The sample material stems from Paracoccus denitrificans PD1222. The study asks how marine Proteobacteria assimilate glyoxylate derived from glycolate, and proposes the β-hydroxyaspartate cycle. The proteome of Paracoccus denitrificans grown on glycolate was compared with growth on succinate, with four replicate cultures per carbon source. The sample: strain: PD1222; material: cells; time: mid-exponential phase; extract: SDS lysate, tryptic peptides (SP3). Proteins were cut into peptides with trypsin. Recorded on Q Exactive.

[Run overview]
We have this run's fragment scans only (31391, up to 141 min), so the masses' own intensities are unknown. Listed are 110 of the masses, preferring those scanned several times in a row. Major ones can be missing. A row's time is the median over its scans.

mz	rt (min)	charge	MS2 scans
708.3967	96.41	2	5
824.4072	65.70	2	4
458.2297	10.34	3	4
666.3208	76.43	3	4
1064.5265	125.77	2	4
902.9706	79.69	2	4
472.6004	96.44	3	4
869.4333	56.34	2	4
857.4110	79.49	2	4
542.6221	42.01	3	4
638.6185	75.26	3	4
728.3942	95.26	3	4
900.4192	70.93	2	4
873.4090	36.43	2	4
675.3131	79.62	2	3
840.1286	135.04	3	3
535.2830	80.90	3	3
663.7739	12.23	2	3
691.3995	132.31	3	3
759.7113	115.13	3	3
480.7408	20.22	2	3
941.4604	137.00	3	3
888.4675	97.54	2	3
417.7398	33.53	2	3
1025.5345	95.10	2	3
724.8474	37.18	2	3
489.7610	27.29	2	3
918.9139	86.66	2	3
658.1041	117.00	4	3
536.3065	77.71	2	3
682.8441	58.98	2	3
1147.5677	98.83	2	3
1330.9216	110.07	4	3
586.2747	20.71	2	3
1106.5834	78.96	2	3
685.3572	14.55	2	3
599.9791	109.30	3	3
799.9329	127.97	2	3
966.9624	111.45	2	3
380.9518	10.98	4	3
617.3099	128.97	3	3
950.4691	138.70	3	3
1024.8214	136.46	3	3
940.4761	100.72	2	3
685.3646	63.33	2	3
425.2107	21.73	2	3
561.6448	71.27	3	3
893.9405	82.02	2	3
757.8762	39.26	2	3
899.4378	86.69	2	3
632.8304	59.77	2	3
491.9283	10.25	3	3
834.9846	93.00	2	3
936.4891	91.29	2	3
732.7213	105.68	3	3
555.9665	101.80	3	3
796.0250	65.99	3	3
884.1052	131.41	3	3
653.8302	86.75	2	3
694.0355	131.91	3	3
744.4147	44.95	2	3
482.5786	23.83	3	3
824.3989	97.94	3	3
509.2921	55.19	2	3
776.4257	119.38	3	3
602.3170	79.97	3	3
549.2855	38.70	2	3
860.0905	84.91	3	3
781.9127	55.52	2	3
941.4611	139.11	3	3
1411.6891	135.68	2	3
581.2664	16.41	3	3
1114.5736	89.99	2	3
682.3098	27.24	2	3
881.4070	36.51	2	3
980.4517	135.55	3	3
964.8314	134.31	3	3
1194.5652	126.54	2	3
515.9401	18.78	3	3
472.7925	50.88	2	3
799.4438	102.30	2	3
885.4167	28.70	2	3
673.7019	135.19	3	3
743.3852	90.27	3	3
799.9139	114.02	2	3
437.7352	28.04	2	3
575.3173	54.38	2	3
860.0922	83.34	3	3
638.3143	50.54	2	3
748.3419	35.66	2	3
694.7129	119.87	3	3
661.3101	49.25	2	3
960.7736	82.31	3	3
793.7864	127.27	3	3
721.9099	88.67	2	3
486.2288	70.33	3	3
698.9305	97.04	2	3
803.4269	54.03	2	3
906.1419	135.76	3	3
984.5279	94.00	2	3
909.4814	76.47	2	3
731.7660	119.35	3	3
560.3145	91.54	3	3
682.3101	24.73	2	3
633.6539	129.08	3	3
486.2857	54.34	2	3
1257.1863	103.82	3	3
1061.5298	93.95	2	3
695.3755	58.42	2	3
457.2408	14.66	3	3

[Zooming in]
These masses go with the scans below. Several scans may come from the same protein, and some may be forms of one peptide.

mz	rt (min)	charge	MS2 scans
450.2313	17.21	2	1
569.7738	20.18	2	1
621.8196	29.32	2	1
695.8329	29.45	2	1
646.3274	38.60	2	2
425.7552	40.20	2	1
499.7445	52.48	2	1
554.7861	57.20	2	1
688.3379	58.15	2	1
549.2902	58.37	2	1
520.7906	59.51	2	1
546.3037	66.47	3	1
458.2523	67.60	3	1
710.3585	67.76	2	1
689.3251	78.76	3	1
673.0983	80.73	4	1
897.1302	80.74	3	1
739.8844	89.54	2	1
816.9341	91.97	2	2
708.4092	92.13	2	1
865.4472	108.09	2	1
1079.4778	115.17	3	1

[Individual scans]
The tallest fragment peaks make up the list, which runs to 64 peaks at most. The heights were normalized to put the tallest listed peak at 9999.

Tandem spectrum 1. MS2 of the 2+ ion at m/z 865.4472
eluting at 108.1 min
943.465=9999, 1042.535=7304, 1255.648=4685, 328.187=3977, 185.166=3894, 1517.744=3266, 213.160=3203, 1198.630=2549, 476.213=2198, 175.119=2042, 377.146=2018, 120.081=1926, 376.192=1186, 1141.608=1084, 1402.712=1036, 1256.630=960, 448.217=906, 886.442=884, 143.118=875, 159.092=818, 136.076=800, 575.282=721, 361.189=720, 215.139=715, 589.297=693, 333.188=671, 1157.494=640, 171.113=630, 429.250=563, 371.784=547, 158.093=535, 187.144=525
Best hit: IVDFGGVVGSFYLNSR, probability 0.99
Protein: XcbB/CpsF family capsular polysaccharide biosynthesis protein (Pden_5029, A1BC45)
Annotation:
943.465  y8
1042.535  y9
1255.648  y12
328.187  b3
185.166  a2
1517.744  y14
213.160  b2
1198.630  y11
175.119  y1
377.146  int(DFGG)
120.081  F immonium
376.192  y3
1141.608  y10
1402.712  y13
886.442  y7
136.076  Y immonium
361.189  int(FGGV)
589.297  b6
158.093  y1-NH3

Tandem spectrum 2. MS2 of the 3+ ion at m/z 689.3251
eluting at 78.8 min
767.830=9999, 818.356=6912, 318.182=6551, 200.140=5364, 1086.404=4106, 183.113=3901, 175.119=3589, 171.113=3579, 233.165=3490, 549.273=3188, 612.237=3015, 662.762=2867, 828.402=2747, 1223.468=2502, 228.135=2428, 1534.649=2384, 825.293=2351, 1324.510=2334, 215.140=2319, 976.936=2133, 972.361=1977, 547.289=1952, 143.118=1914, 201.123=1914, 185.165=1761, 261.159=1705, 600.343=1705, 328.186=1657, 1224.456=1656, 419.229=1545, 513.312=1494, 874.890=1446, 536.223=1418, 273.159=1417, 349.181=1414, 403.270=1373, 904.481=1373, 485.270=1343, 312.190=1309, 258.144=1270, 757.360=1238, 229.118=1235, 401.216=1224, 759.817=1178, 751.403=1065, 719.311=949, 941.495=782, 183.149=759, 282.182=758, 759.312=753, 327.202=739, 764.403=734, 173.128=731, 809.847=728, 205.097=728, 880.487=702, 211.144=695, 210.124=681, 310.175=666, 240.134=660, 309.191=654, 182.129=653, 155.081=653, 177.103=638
Best hit: IGFITPLTHNFC[+57.0215]ESC[+57.0215]NR, probability 0.99
Protein: GTP 3',8-cyclase (moaA, A1B4A2)
Annotation:
767.830  y12++
818.356  y13++
318.182  b3
1086.404  y8
175.119  y1
171.113  b2
233.165  int(FI-CO)
612.237  y9++
662.762  y10++
1223.468  y9
1534.649  y12
825.293  y6
1324.510  y10
215.140  int(IT)
976.936  y16++
972.361  y7
143.118  a2
261.159  int(FI)
419.229  int(GFIT)
874.890  y14++
536.223  y4
312.190  int(ITP)
757.360  b13-NH3++
759.817  y12-NH3++ M+1
719.311  y11++
183.149  int(PL-CO)
759.312  y12-NH3++
809.847  y13-NH3++
205.097  int(GF)
211.144  int(PL)
177.103  int(GF-CO)

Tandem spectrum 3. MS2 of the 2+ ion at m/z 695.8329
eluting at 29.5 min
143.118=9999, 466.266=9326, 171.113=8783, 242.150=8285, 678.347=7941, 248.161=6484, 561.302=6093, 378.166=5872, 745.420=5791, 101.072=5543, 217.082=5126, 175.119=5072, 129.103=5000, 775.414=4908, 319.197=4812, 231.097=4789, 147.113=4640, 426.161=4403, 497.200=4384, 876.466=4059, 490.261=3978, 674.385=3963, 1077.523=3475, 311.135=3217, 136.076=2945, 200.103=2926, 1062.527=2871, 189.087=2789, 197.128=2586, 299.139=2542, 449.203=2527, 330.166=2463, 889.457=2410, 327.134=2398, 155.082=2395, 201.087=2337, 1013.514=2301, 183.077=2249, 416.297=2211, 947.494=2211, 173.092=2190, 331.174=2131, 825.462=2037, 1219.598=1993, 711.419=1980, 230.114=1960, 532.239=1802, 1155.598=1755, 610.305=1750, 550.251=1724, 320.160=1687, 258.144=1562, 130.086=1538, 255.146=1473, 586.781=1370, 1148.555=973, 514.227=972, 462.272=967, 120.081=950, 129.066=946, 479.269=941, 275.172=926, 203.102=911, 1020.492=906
Best hit: EAQDAMALASQQK, probability 0.99
Protein: Beta-ketoadipyl-CoA thiolase (Pden_5022, A1BC38)
Annotation:
561.302  y5
745.420  y7
101.072  Q immonium
129.103  y1-H2O
147.113  y1
426.161  b4-H2O
497.200  b5-H2O
876.466  y8
490.261  y4
674.385  y6
311.135  b3-H2O
1062.527  y10
201.087  b2
183.077  b2-H2O
947.494  y9
173.092  a2
258.144  y2-NH3
130.086  y1-NH3
586.781  y11-H2O++
275.172  y2
Probable co-eluting peptide: AVAAGMNPM[+15.9949]DLKR/2 at m/z 695.35, with b2 171.113, y1 175.119, b3 242.150, y3 416.297, y6 775.414, y7 889.457, y8 1020.492, y9 1077.523, y10 1148.555, y11 1219.598

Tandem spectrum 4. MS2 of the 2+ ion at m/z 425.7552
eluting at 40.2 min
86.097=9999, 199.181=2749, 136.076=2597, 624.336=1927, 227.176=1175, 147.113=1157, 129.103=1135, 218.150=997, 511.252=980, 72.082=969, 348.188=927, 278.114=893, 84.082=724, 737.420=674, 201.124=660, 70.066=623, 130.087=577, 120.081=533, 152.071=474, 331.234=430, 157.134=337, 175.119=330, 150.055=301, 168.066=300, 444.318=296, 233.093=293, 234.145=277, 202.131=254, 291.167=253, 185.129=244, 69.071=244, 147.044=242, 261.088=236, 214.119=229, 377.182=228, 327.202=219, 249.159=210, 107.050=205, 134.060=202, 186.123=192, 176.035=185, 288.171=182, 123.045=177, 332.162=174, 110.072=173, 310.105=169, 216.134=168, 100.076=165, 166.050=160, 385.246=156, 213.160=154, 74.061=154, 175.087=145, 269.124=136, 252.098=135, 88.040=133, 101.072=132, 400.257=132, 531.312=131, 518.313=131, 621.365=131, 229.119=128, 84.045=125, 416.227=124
Best hit: ILLYGGSK, probability 0.99
Protein: XcbB/CpsF family capsular polysaccharide biosynthesis protein (Pden_5029, A1BC45)
Annotation:
86.097  L/I immonium
199.181  a2
136.076  Y immonium
624.336  y6
227.176  b2
147.113  y1
129.103  y1-H2O
511.252  y5
348.188  y4
278.114  int(YGG)
84.082  K-NH3 immonium
737.420  y7
130.087  y1-NH3
234.145  y2
291.167  y3
216.134  y2-H2O

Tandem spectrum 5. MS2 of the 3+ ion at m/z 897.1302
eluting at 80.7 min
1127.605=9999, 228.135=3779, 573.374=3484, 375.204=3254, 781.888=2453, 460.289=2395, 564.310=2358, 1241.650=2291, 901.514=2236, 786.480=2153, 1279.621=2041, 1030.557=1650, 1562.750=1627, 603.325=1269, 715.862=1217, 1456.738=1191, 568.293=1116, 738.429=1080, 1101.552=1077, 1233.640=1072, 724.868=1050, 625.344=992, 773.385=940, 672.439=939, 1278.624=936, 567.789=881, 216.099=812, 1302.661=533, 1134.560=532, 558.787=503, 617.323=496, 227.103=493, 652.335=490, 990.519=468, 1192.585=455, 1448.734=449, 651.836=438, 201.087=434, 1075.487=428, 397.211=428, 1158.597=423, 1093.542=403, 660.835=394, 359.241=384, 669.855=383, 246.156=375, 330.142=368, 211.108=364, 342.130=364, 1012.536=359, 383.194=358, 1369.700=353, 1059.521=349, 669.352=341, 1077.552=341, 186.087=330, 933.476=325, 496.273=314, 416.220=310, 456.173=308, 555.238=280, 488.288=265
Best hit: LNFIHIDHSGVSQNPEDNVITLAR, probability 0.99
Protein: XcbB/CpsF family capsular polysaccharide biosynthesis protein (Pden_5029, A1BC45)
Annotation:
1127.605  y10
228.135  b2
573.374  y5
375.204  b3
781.888  b14++
460.289  y4
564.310  y10++
1241.650  y11
901.514  y8
786.480  y7
1030.557  y9
715.862  b13-H2O++
1456.738  y13
568.293  b10++ M+1
738.429  b6
1101.552  y20++
1233.640  b11
724.868  b13++
625.344  b5
773.385  b14-NH3++
672.439  y6
567.789  b10++
216.099  int(SQ)
1302.661  b12-H2O
1134.560  b10
558.787  b10-H2O++
617.323  b11++
227.103  int(PE)
652.335  b12-NH3++
990.519  b8
1448.734  b13
651.836  b12-H2O++
660.835  b12++
359.241  y3
246.156  y2
330.142  int(SQN)
211.108  b2-NH3
342.130  int(PED)
1012.536  y9-H2O
1369.700  y12
1077.552  b9
456.173  int(NPED)
555.238  int(PEDNV)
488.288  b4

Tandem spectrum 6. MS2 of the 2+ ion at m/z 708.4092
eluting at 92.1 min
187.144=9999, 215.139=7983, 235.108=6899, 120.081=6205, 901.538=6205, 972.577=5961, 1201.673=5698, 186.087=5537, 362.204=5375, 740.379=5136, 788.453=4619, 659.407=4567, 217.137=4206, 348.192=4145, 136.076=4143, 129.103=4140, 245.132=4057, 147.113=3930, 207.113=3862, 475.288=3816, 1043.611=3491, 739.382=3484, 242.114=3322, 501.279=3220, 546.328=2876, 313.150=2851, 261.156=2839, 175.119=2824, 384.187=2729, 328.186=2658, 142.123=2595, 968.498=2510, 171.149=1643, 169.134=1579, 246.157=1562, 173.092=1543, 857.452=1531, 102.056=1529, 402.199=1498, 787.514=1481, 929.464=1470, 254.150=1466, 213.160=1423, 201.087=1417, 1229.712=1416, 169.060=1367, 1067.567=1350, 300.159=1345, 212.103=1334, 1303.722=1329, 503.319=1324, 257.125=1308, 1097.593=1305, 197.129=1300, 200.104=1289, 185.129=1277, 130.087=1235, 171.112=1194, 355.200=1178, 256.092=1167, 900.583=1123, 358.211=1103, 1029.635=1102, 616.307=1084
Best hit: ITGTAALELALTGGK, probability 0.99
Protein: Beta-ketoadipyl-CoA thiolase (Pden_5022, A1BC38)
Annotation:
187.144  a2
215.139  b2
901.538  y9
972.577  y10
1201.673  y13
362.204  y4
788.453  y8
659.407  y7
129.103  y1-H2O
147.113  y1
475.288  y5
1043.611  y11
546.328  y6
261.156  y3
102.056  E immonium
254.150  b3-H2O
197.129  b2-H2O
130.087  y1-NH3
355.200  b4-H2O

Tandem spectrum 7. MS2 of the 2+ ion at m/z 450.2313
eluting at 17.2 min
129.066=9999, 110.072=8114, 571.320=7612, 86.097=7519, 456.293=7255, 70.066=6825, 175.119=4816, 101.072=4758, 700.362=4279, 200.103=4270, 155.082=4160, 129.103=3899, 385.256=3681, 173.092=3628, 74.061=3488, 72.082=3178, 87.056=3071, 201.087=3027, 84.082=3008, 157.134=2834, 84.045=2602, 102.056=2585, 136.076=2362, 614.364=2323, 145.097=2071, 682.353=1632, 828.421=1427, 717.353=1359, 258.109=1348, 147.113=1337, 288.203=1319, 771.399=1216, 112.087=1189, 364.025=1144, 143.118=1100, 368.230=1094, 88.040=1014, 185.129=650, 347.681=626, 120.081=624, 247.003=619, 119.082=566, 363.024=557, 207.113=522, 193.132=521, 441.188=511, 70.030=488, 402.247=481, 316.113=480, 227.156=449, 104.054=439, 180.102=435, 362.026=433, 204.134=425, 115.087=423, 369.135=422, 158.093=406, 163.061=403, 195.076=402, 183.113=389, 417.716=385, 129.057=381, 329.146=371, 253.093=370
Best hit: AGAEDAPLR, probability 0.99
Protein: GTP 3',8-cyclase (moaA, A1B4A2)
Annotation:
129.066  b2
571.320  y5
86.097  L/I immonium
456.293  y4
70.066  P immonium
175.119  y1
101.072  a2
700.362  y6
200.103  b3
385.256  y3
173.092  int(AE-CO)
201.087  int(AE)
84.045  E-H2O immonium
102.056  E immonium
682.353  y6-H2O
828.421  y8
258.109  int(GAE)
288.203  y2
771.399  y7
112.087  R-NH3 immonium
368.230  y3-NH3
88.040  D immonium
316.113  int(AED)
158.093  y1-NH3
329.146  b4

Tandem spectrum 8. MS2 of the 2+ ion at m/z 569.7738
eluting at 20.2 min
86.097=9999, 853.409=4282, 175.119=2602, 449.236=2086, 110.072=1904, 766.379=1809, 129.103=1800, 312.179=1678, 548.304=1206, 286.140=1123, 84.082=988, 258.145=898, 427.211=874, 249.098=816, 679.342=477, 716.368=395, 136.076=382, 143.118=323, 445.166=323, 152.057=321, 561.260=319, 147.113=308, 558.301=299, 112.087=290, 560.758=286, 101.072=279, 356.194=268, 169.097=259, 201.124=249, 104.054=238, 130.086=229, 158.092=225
Best hit: DGISSMVHHR, probability 0.99
Protein: XcbB/CpsF family capsular polysaccharide biosynthesis protein (Pden_5029, A1BC45)
Annotation:
86.097  L/I immonium
853.409  y7
175.119  y1
449.236  y3
110.072  H immonium
766.379  y6
312.179  y2
548.304  y4
286.140  b3
258.145  a3
427.211  y7++
679.342  y5
561.260  precursor-NH3++
112.087  R-NH3 immonium
201.124  int(IS)
104.054  M immonium
158.092  y1-NH3

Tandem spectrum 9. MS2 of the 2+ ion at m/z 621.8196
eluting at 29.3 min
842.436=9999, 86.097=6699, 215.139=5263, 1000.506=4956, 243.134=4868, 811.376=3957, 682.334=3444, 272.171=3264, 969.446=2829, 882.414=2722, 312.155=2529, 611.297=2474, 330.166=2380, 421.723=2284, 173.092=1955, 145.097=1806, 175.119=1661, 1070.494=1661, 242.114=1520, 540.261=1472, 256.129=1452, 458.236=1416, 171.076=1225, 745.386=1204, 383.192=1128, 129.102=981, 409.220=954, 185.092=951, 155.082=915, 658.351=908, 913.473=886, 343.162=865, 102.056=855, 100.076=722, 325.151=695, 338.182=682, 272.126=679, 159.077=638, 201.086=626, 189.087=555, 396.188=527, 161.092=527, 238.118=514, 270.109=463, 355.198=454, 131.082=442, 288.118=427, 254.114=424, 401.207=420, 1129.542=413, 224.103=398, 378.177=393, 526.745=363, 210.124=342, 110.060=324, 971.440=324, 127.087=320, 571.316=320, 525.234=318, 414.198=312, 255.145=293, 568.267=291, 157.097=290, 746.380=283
Best hit: LESAPSSIGEPR, probability 0.99
Protein: XcbB/CpsF family capsular polysaccharide biosynthesis protein (Pden_5029, A1BC45)
Annotation:
842.436  b9
86.097  L/I immonium
215.139  a2
1000.506  y10
243.134  b2
272.171  y2
312.155  b3-H2O
330.166  b3
421.723  y8++
175.119  y1
256.129  int(SAP)
458.236  y4
745.386  y7
383.192  b4-H2O
185.092  int(PS)
658.351  y6
913.473  y9
343.162  int(SAPS)
102.056  E immonium
272.126  int(PSS)
159.077  int(SA)
238.118  int(SAP-H2O)
270.109  int(ESA-H2O)
131.082  int(SA-CO)
288.118  int(ESA)
254.114  int(PSS-H2O)
401.207  b4
1129.542  y11
571.316  y5
255.145  y2-NH3
157.097  int(PS-CO)
Probable co-eluting peptide: ATTSAEAAMAYR/2 at m/z 621.79, with b2 173.092, y2 338.182, y3 409.220, y4 540.261, y5 611.297, y6 682.334, y7 811.376, y8 882.414, y9 969.446, y10 1070.494

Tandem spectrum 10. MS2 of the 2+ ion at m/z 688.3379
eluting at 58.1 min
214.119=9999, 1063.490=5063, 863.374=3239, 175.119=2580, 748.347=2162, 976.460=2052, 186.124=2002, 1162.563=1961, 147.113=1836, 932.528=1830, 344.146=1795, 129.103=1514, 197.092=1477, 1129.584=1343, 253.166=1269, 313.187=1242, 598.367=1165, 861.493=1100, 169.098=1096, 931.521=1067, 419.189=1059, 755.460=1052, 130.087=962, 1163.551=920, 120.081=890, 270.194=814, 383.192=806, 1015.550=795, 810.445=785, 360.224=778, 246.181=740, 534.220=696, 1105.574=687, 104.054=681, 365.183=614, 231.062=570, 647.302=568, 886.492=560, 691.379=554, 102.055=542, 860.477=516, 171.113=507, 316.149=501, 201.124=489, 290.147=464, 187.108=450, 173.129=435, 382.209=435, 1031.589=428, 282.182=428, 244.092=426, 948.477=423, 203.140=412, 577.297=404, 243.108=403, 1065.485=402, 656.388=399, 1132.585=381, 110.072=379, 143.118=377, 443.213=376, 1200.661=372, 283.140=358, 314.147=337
Best hit: VNVSLDTLDEDR, probability 0.99
Protein: GTP 3',8-cyclase (moaA, A1B4A2)
Annotation:
214.119  b2
1063.490  y9
863.374  y7
175.119  y1
748.347  y6
976.460  y8
186.124  a2
1162.563  y10
197.092  b2-NH3
313.187  b3
169.098  int(VS-H2O)
419.189  y3
383.192  b4-NH3
534.220  y4
647.302  y5
102.055  E immonium
316.149  int(SLD)
201.124  int(SL)
290.147  y2
187.108  int(VS)
173.129  int(SL-CO)
382.209  b4-H2O

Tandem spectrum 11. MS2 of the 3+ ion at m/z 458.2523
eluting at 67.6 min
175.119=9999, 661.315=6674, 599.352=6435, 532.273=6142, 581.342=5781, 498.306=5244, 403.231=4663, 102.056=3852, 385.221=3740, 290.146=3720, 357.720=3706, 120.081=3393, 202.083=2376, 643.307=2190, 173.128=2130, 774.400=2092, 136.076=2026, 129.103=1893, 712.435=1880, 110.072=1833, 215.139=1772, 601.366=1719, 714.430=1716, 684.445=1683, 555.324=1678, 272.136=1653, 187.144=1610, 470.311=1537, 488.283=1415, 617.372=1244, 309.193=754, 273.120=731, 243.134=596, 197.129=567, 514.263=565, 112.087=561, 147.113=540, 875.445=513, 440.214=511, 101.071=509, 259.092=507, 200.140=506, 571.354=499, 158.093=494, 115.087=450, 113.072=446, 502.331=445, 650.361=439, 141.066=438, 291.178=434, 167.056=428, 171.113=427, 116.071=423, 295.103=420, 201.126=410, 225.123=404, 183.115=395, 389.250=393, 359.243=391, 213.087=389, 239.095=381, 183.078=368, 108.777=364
Best hit: RDLLTLEELDR, probability 0.99
Protein: GTP 3',8-cyclase (moaA, A1B4A2)
Annotation:
175.119  y1
661.315  y5
599.352  b5
532.273  y4
581.342  b5-H2O
498.306  b4
403.231  y3
102.056  E immonium
385.221  b3
290.146  y2
643.307  y5-H2O
774.400  y6
712.435  b6
215.139  int(LT)
684.445  a6
272.136  b2
187.144  int(LT-CO)
470.311  a4
273.120  y2-NH3
243.134  int(LE)
197.129  int(LT-H2O)
514.263  y4-H2O
112.087  R-NH3 immonium
875.445  y7
259.092  int(EE)
571.354  a5
158.093  y1-NH3
291.178  b5-H2O++
225.123  int(LE-H2O)

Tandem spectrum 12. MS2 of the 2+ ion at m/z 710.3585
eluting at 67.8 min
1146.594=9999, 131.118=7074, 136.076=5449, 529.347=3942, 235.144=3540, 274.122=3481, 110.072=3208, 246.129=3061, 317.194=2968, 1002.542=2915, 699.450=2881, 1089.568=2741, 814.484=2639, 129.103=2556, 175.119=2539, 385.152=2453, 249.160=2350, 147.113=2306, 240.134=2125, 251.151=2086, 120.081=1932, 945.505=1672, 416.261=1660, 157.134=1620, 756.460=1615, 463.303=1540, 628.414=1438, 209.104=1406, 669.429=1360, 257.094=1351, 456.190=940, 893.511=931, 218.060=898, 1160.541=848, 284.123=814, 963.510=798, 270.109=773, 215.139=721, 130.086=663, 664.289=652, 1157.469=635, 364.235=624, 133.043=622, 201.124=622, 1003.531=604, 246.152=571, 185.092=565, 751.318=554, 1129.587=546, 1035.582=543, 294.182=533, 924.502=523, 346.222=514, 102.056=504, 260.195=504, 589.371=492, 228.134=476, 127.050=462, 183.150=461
Best hit: LC[+57.0215]GSGMDAVLVAAR, probability 0.99
Protein: Beta-ketoadipyl-CoA thiolase (Pden_5022, A1BC38)
Annotation:
1146.594  y12
529.347  y5
274.122  b2
246.129  a2
317.194  y3
1002.542  y10
699.450  y7
1089.568  y11
814.484  y8
175.119  y1
416.261  y4
628.414  y6
218.060  int(C[+57.0215]G)
133.043  C(cam) immonium

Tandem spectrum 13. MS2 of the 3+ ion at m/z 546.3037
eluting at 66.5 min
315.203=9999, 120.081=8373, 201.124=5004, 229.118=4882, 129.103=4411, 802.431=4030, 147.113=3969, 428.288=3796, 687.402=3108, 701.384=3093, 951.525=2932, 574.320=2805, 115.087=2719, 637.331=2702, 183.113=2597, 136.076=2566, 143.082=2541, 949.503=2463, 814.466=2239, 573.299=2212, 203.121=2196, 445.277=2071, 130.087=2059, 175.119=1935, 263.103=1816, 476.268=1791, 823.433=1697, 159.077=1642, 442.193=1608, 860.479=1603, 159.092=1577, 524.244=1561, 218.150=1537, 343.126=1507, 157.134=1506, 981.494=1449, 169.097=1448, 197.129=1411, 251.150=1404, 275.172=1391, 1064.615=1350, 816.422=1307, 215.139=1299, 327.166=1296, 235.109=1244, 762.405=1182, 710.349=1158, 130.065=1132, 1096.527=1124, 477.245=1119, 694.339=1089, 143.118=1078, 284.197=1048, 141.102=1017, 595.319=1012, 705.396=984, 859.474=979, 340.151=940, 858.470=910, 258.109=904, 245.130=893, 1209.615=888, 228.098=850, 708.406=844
Best hit: IDSASVIHISADIPAK, probability 0.99
Protein: XcbB/CpsF family capsular polysaccharide biosynthesis protein (Pden_5029, A1BC45)
Annotation:
315.203  y3
201.124  a2
229.118  b2
129.103  y1-H2O
147.113  y1
428.288  y4
701.384  y7
951.525  y9
814.466  y8
130.087  y1-NH3
476.268  y9++
823.433  b8
218.150  y2
1064.615  y10
762.405  y15++
1209.615  b12

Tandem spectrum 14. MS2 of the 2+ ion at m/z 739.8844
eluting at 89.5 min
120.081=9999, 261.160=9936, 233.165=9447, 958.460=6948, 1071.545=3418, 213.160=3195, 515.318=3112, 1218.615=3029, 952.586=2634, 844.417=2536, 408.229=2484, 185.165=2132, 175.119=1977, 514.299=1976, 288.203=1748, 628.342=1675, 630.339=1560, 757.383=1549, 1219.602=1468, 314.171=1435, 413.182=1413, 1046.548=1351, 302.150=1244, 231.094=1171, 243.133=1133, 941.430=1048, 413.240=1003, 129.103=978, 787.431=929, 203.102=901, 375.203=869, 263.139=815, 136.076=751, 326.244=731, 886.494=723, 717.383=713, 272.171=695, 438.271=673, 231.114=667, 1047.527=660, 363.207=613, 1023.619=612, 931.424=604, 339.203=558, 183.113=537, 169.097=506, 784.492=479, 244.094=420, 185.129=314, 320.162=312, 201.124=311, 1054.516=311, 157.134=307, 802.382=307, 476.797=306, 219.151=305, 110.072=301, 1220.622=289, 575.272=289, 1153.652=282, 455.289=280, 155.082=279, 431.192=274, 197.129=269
Best hit: FLFLNSENPEIR, probability 0.99
Protein: XcbB/CpsF family capsular polysaccharide biosynthesis protein (Pden_5029, A1BC45)
Annotation:
120.081  F immonium
261.160  b2
233.165  a2
958.460  y8
1071.545  y9
1218.615  y10
844.417  y7
408.229  b3
175.119  y1
514.299  y4
288.203  y2
628.342  y5
757.383  y6
243.133  int(EI)
941.430  y8-NH3
375.203  int(FLN)
244.094  int(EN)
1054.516  y9-NH3

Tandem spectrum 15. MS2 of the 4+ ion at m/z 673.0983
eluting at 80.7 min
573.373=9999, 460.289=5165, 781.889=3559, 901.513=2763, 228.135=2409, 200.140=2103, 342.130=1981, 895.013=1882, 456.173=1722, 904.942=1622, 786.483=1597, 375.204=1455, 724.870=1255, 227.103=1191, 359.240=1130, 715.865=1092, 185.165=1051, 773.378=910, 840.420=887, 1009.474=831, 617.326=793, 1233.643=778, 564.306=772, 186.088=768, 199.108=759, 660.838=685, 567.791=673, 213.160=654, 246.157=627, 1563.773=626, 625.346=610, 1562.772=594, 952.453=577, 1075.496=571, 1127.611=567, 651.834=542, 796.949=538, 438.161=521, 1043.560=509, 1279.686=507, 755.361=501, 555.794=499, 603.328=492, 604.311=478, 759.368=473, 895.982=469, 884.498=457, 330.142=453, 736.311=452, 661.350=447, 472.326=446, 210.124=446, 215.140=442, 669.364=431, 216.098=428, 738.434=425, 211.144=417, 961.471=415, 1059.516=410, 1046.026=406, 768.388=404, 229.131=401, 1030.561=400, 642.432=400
The same neutral mass as scan 5, in a different charge state and at about the same time. The peaks in common include that scan's y3, y4, y5, y7, y8, y9, y10 and y10++.
Best hit: LNFIHIDHSGVSQNPEDNVITLAR, probability 0.99
Protein: XcbB/CpsF family capsular polysaccharide biosynthesis protein (Pden_5029, A1BC45)
Annotation:
573.373  y5
460.289  y4
781.889  b14++
901.513  y8
228.135  b2
200.140  a2
342.130  int(PED)
456.173  int(NPED)
786.483  y7
375.204  b3
724.870  b13++
227.103  int(PE)
359.240  y3
715.865  b13-H2O++
185.165  int(VI-CO)
773.378  b14-NH3++
1009.474  b18++
617.326  b11++
1233.643  b11
564.306  y10++
199.108  int(PE-CO)
660.838  b12++
567.791  b10++
213.160  int(VI)
246.157  y2
1563.773  b14 M+1
625.346  b5
1562.772  b14
952.453  b17++
1127.611  y10
651.834  b12-H2O++
555.794  y10-NH3++
330.142  int(SQN)
210.124  b2-H2O
215.140  int(IT)
216.098  int(SQ)
738.434  b6
229.131  y2-NH3
1030.561  y9

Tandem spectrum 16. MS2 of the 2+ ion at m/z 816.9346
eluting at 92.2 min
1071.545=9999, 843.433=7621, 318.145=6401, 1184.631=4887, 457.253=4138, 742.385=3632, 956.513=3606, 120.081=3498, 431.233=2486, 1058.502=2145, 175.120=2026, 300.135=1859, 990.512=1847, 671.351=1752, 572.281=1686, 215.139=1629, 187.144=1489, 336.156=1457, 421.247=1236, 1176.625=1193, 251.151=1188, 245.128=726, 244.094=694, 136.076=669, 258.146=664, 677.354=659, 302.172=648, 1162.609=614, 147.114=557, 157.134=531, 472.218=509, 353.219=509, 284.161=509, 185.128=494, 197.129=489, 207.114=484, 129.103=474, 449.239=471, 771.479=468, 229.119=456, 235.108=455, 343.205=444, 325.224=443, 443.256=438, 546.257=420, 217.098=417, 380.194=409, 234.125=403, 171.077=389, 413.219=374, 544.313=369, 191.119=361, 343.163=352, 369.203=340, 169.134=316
Best hit: FSTLIDITAVDNPAR, probability 0.90
Protein: NADH-quinone oxidoreductase chain 5 (nqo5, P29917)
Annotation:
1071.545  y10
843.433  y8
318.145  b3-H2O
1184.631  y11
457.253  y4
742.385  y7
956.513  y9
120.081  F immonium
431.233  b4-H2O
175.120  y1
671.351  y6
572.281  y5
215.139  int(TL)
187.144  int(TL-CO)
336.156  b3
421.247  a4
1176.625  b11
677.354  b6
302.172  int(STL)
284.161  int(STL-H2O)
197.129  int(TL-H2O)
207.114  a2
449.239  b4
229.119  int(ID)
235.108  b2
343.205  y3
217.098  b2-H2O
413.219  y8-H2O++
544.313  b5-H2O

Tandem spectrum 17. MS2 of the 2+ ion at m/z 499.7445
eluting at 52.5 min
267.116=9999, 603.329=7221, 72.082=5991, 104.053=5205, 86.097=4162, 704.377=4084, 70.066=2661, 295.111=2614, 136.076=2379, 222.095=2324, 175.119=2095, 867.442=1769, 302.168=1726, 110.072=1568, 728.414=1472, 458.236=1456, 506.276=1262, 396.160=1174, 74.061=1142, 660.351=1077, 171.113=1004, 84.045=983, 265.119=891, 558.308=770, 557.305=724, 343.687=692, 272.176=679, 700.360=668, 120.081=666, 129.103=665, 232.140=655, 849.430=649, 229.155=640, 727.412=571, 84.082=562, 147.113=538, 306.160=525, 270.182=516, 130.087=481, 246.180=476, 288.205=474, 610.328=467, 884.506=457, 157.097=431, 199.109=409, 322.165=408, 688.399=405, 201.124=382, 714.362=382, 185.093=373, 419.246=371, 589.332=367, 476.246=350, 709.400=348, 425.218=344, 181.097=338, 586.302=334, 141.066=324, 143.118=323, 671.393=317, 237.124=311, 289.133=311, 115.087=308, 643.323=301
Best hit: MYTPSLMR, probability 0.99
Protein: XcbB/CpsF family capsular polysaccharide biosynthesis protein (Pden_5029, A1BC45)
Annotation:
267.116  a2
603.329  y5
104.053  M immonium
86.097  L/I immonium
704.377  y6
70.066  P immonium
295.111  b2
136.076  Y immonium
175.119  y1
867.442  y7
302.168  y5++
506.276  y4
396.160  b3
74.061  T immonium
265.119  int(YT)
343.687  y6-H2O++
849.430  y7-H2O
306.160  y2
157.097  int(PS-CO)
199.109  int(TP)
201.124  int(SL)
185.093  int(PS)
419.246  y3
425.218  y7-H2O++
181.097  int(TP-H2O)
586.302  y5-NH3
237.124  int(YT-CO)
289.133  y2-NH3
Probable co-eluting peptide: LGVGLVPEGR/2 at m/z 498.80, with b2 171.113, y2 232.140, b3 270.182, y4 458.236, y5 557.305, y7 727.412

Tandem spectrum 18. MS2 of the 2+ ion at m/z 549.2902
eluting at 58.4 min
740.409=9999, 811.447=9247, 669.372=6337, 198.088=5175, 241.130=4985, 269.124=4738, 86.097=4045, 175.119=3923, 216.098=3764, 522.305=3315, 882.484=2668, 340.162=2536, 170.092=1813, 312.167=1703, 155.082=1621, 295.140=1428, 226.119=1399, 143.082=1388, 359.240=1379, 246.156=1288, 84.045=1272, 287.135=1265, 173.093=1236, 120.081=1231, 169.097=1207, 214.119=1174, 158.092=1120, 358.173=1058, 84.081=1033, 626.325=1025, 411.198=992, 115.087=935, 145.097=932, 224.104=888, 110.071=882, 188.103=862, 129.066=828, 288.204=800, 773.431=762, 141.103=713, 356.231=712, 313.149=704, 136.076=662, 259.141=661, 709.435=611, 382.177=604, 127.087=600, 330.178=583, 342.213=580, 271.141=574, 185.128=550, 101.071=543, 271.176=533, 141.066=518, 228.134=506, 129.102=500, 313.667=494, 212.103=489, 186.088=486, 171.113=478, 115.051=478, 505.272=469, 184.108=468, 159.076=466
Best hit: GGTAAAFYALR, probability 0.99
Protein: XcbB/CpsF family capsular polysaccharide biosynthesis protein (Pden_5029, A1BC45)
Annotation:
740.409  y6
811.447  y7
669.372  y5
198.088  b3-H2O
269.124  b4-H2O
86.097  L/I immonium
175.119  y1
216.098  b3
522.305  y4
882.484  y8
340.162  b5-H2O
155.082  int(TA-H2O)
143.082  int(AA)
359.240  y3
287.135  b4
173.093  int(TA)
120.081  F immonium
214.119  int(AAA)
158.092  y1-NH3
358.173  b5
411.198  b6-H2O
115.087  int(AA-CO)
145.097  int(TA-CO)
188.103  a3
288.204  y2
136.076  Y immonium
259.141  a4
382.177  int(AFY)
330.178  a5
342.213  y3-NH3
185.128  int(AL)
271.176  y2-NH3
141.066  int(GT-H2O)
115.051  b2
159.076  int(GT)

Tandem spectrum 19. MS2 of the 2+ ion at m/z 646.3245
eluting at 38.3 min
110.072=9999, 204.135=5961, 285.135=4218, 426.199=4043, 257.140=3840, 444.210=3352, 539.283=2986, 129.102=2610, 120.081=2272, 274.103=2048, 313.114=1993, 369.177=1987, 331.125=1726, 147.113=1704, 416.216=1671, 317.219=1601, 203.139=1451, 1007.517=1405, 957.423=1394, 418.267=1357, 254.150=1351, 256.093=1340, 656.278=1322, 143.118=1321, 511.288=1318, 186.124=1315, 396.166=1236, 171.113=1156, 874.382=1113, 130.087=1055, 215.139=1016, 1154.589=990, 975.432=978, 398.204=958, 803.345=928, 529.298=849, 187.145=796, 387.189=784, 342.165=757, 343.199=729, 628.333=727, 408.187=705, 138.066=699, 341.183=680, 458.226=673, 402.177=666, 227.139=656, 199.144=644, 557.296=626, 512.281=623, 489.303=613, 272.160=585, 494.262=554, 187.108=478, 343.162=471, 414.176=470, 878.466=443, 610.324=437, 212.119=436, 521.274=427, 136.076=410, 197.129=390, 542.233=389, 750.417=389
Best hit: HFEQNFATIGK, probability 0.99
Protein: XcbB/CpsF family capsular polysaccharide biosynthesis protein (Pden_5029, A1BC45)
Annotation:
110.072  H immonium
204.135  y2
285.135  b2
257.140  a2
129.102  y1-H2O
120.081  F immonium
147.113  y1
317.219  y3
1007.517  y9
957.423  b8-H2O
418.267  y4
254.150  int(TIG-H2O)
656.278  b5
143.118  int(IG-CO)
186.124  y2-H2O
396.166  b3-H2O
171.113  int(IG)
874.382  b7
130.087  y1-NH3
215.139  int(TI)
1154.589  y10
975.432  b8
803.345  b6
187.145  int(TI-CO)
343.199  int(ATIG)
402.177  b6++
489.303  y5
272.160  int(TIG)
187.108  y2-NH3
414.176  b3
878.466  y8
197.129  int(TI-H2O)
542.233  b4
750.417  y7

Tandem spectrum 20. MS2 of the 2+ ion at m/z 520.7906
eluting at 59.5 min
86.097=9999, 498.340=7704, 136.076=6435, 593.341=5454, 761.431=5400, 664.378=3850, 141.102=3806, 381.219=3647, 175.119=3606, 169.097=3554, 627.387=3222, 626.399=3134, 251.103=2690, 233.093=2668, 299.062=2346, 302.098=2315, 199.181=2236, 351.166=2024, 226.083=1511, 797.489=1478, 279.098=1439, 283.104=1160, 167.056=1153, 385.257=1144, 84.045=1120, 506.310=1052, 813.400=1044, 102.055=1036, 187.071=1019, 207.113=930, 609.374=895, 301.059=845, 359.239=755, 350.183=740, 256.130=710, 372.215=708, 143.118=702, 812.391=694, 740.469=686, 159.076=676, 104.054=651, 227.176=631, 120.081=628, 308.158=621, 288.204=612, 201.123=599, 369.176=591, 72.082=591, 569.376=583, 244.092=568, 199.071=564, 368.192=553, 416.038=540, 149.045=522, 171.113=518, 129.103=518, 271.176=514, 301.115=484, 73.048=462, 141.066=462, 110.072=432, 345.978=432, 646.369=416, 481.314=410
Best hit: ADDLGAIPLR, probability 0.99
Protein: Beta-ketoadipyl-CoA thiolase (Pden_5022, A1BC38)
Annotation:
86.097  L/I immonium
498.340  y4
175.119  y1
626.399  y6
302.098  b3
385.257  y3
187.071  b2
609.374  y6-NH3
159.076  a2
288.204  y2
569.376  y5
271.176  y2-NH3
481.314  y4-NH3
Probable co-eluting peptide: YDPASFALR/2 at m/z 520.26, with b2 279.098, y3 359.239, y4 506.310, y5 593.341, y6 664.378, y7 761.431

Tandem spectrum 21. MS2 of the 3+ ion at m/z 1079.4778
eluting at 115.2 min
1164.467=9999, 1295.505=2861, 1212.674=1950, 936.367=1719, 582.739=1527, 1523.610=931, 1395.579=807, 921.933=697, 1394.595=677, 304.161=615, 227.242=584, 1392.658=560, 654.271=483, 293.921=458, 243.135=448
Best hit: LVGWC[+57.0215]ADQGHDLTFIEVMPMGEMGEEER, probability 0.60
Protein: GTP 3',8-cyclase (moaA, A1B4A2), if the peptide is right
Annotation:
1164.467  y10
1295.505  y11
936.367  y8
582.739  y10++
1523.610  y13
921.933  b16++
1394.595  y12
304.161  y2
243.135  int(IE)

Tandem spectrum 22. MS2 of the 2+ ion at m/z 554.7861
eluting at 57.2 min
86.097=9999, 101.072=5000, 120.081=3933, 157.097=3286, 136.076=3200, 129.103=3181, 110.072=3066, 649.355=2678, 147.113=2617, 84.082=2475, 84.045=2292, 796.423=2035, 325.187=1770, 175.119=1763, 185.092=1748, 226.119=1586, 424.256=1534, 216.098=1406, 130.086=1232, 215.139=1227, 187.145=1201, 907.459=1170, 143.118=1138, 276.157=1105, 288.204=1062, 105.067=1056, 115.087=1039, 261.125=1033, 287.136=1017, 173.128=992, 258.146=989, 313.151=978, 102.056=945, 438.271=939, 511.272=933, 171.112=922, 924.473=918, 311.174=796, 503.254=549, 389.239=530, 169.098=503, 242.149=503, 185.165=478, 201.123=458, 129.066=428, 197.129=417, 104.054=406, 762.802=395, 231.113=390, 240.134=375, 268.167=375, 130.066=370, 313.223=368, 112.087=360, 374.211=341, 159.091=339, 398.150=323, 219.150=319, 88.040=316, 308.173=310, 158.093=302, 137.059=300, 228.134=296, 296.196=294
Best hit: SPQFPYIEK, probability 0.99
Protein: XcbB/CpsF family capsular polysaccharide biosynthesis protein (Pden_5029, A1BC45)
Annotation:
86.097  L/I immonium
101.072  Q immonium
120.081  F immonium
157.097  a2
136.076  Y immonium
129.103  y1-H2O
649.355  y5
147.113  y1
84.082  K-NH3 immonium
84.045  E-H2O immonium
796.423  y6
325.187  y5++
185.092  b2
226.119  int(PQ)
130.086  y1-NH3
907.459  y7-NH3
276.157  y2
261.125  int(PY)
258.146  y2-H2O
313.151  b3
102.056  E immonium
511.272  y8++
924.473  y7
503.254  int(PYIE)
389.239  y3
374.211  int(PYI)

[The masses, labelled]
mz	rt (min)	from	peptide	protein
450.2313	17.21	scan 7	AGAEDAPLR	moaA
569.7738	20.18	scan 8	DGISSMVHHR	XcbB/CpsF family capsular polysaccharide biosynthesis protein (A1BC45)
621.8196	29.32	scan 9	LESAPSSIGEPR	XcbB/CpsF family capsular polysaccharide biosynthesis protein (A1BC45)
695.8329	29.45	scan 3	EAQDAMALASQQK	Beta-ketoadipyl-CoA thiolase (A1BC38)
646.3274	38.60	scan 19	HFEQNFATIGK	XcbB/CpsF family capsular polysaccharide biosynthesis protein (A1BC45)
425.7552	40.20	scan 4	ILLYGGSK	XcbB/CpsF family capsular polysaccharide biosynthesis protein (A1BC45)
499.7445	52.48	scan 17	MYTPSLMR	XcbB/CpsF family capsular polysaccharide biosynthesis protein (A1BC45)
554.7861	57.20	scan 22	SPQFPYIEK	XcbB/CpsF family capsular polysaccharide biosynthesis protein (A1BC45)
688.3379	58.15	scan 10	VNVSLDTLDEDR	moaA
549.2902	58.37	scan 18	GGTAAAFYALR	XcbB/CpsF family capsular polysaccharide biosynthesis protein (A1BC45)
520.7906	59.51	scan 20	ADDLGAIPLR	Beta-ketoadipyl-CoA thiolase (A1BC38)
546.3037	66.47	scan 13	IDSASVIHISADIPAK	XcbB/CpsF family capsular polysaccharide biosynthesis protein (A1BC45)
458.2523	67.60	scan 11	RDLLTLEELDR	moaA
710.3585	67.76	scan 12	LC[+57.0215]GSGMDAVLVAAR	Beta-ketoadipyl-CoA thiolase (A1BC38)
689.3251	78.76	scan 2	IGFITPLTHNFC[+57.0215]ESC[+57.0215]NR	moaA
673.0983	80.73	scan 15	LNFIHIDHSGVSQNPEDNVITLAR	XcbB/CpsF family capsular polysaccharide biosynthesis protein (A1BC45)
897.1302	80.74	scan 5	LNFIHIDHSGVSQNPEDNVITLAR	XcbB/CpsF family capsular polysaccharide biosynthesis protein (A1BC45)
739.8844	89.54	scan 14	FLFLNSENPEIR	XcbB/CpsF family capsular polysaccharide biosynthesis protein (A1BC45)
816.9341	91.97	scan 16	FSTLIDITAVDNPAR	nqo5
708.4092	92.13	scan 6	ITGTAALELALTGGK	Beta-ketoadipyl-CoA thiolase (A1BC38)
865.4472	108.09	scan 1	IVDFGGVVGSFYLNSR	XcbB/CpsF family capsular polysaccharide biosynthesis protein (A1BC45)
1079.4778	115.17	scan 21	LVGWC[+57.0215]ADQGHDLTFIEVMPMGEMGEEER (uncertain)	moaA, if the peptide is right

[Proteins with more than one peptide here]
- Scans 1, 4, 5, 8, 9, 13, 14, 15, 17, 18, 19 and 22: 11 peptides of XcbB/CpsF family capsular polysaccharide biosynthesis protein (Pden_5029, A1BC45). These scans cover residues 37-52, 64-87, 111-120, 145-156, 168-186, 197-212, 239-257, 317-325 and 335-346 of its 380 residues.
- Scans 2, 7, 10 and 11: 4 peptides of GTP 3',8-cyclase (moaA, A1B4A2). These scans cover residues 53-63, 131-142, 257-273 and 300-308 of its 344 residues. Scan 21 may belong here too.
- Scans 3, 6, 12 and 20: 4 peptides of Beta-ketoadipyl-CoA thiolase (Pden_5022, A1BC38). These scans cover residues 26-35, 89-102, 179-191 and 364-378 of its 399 residues.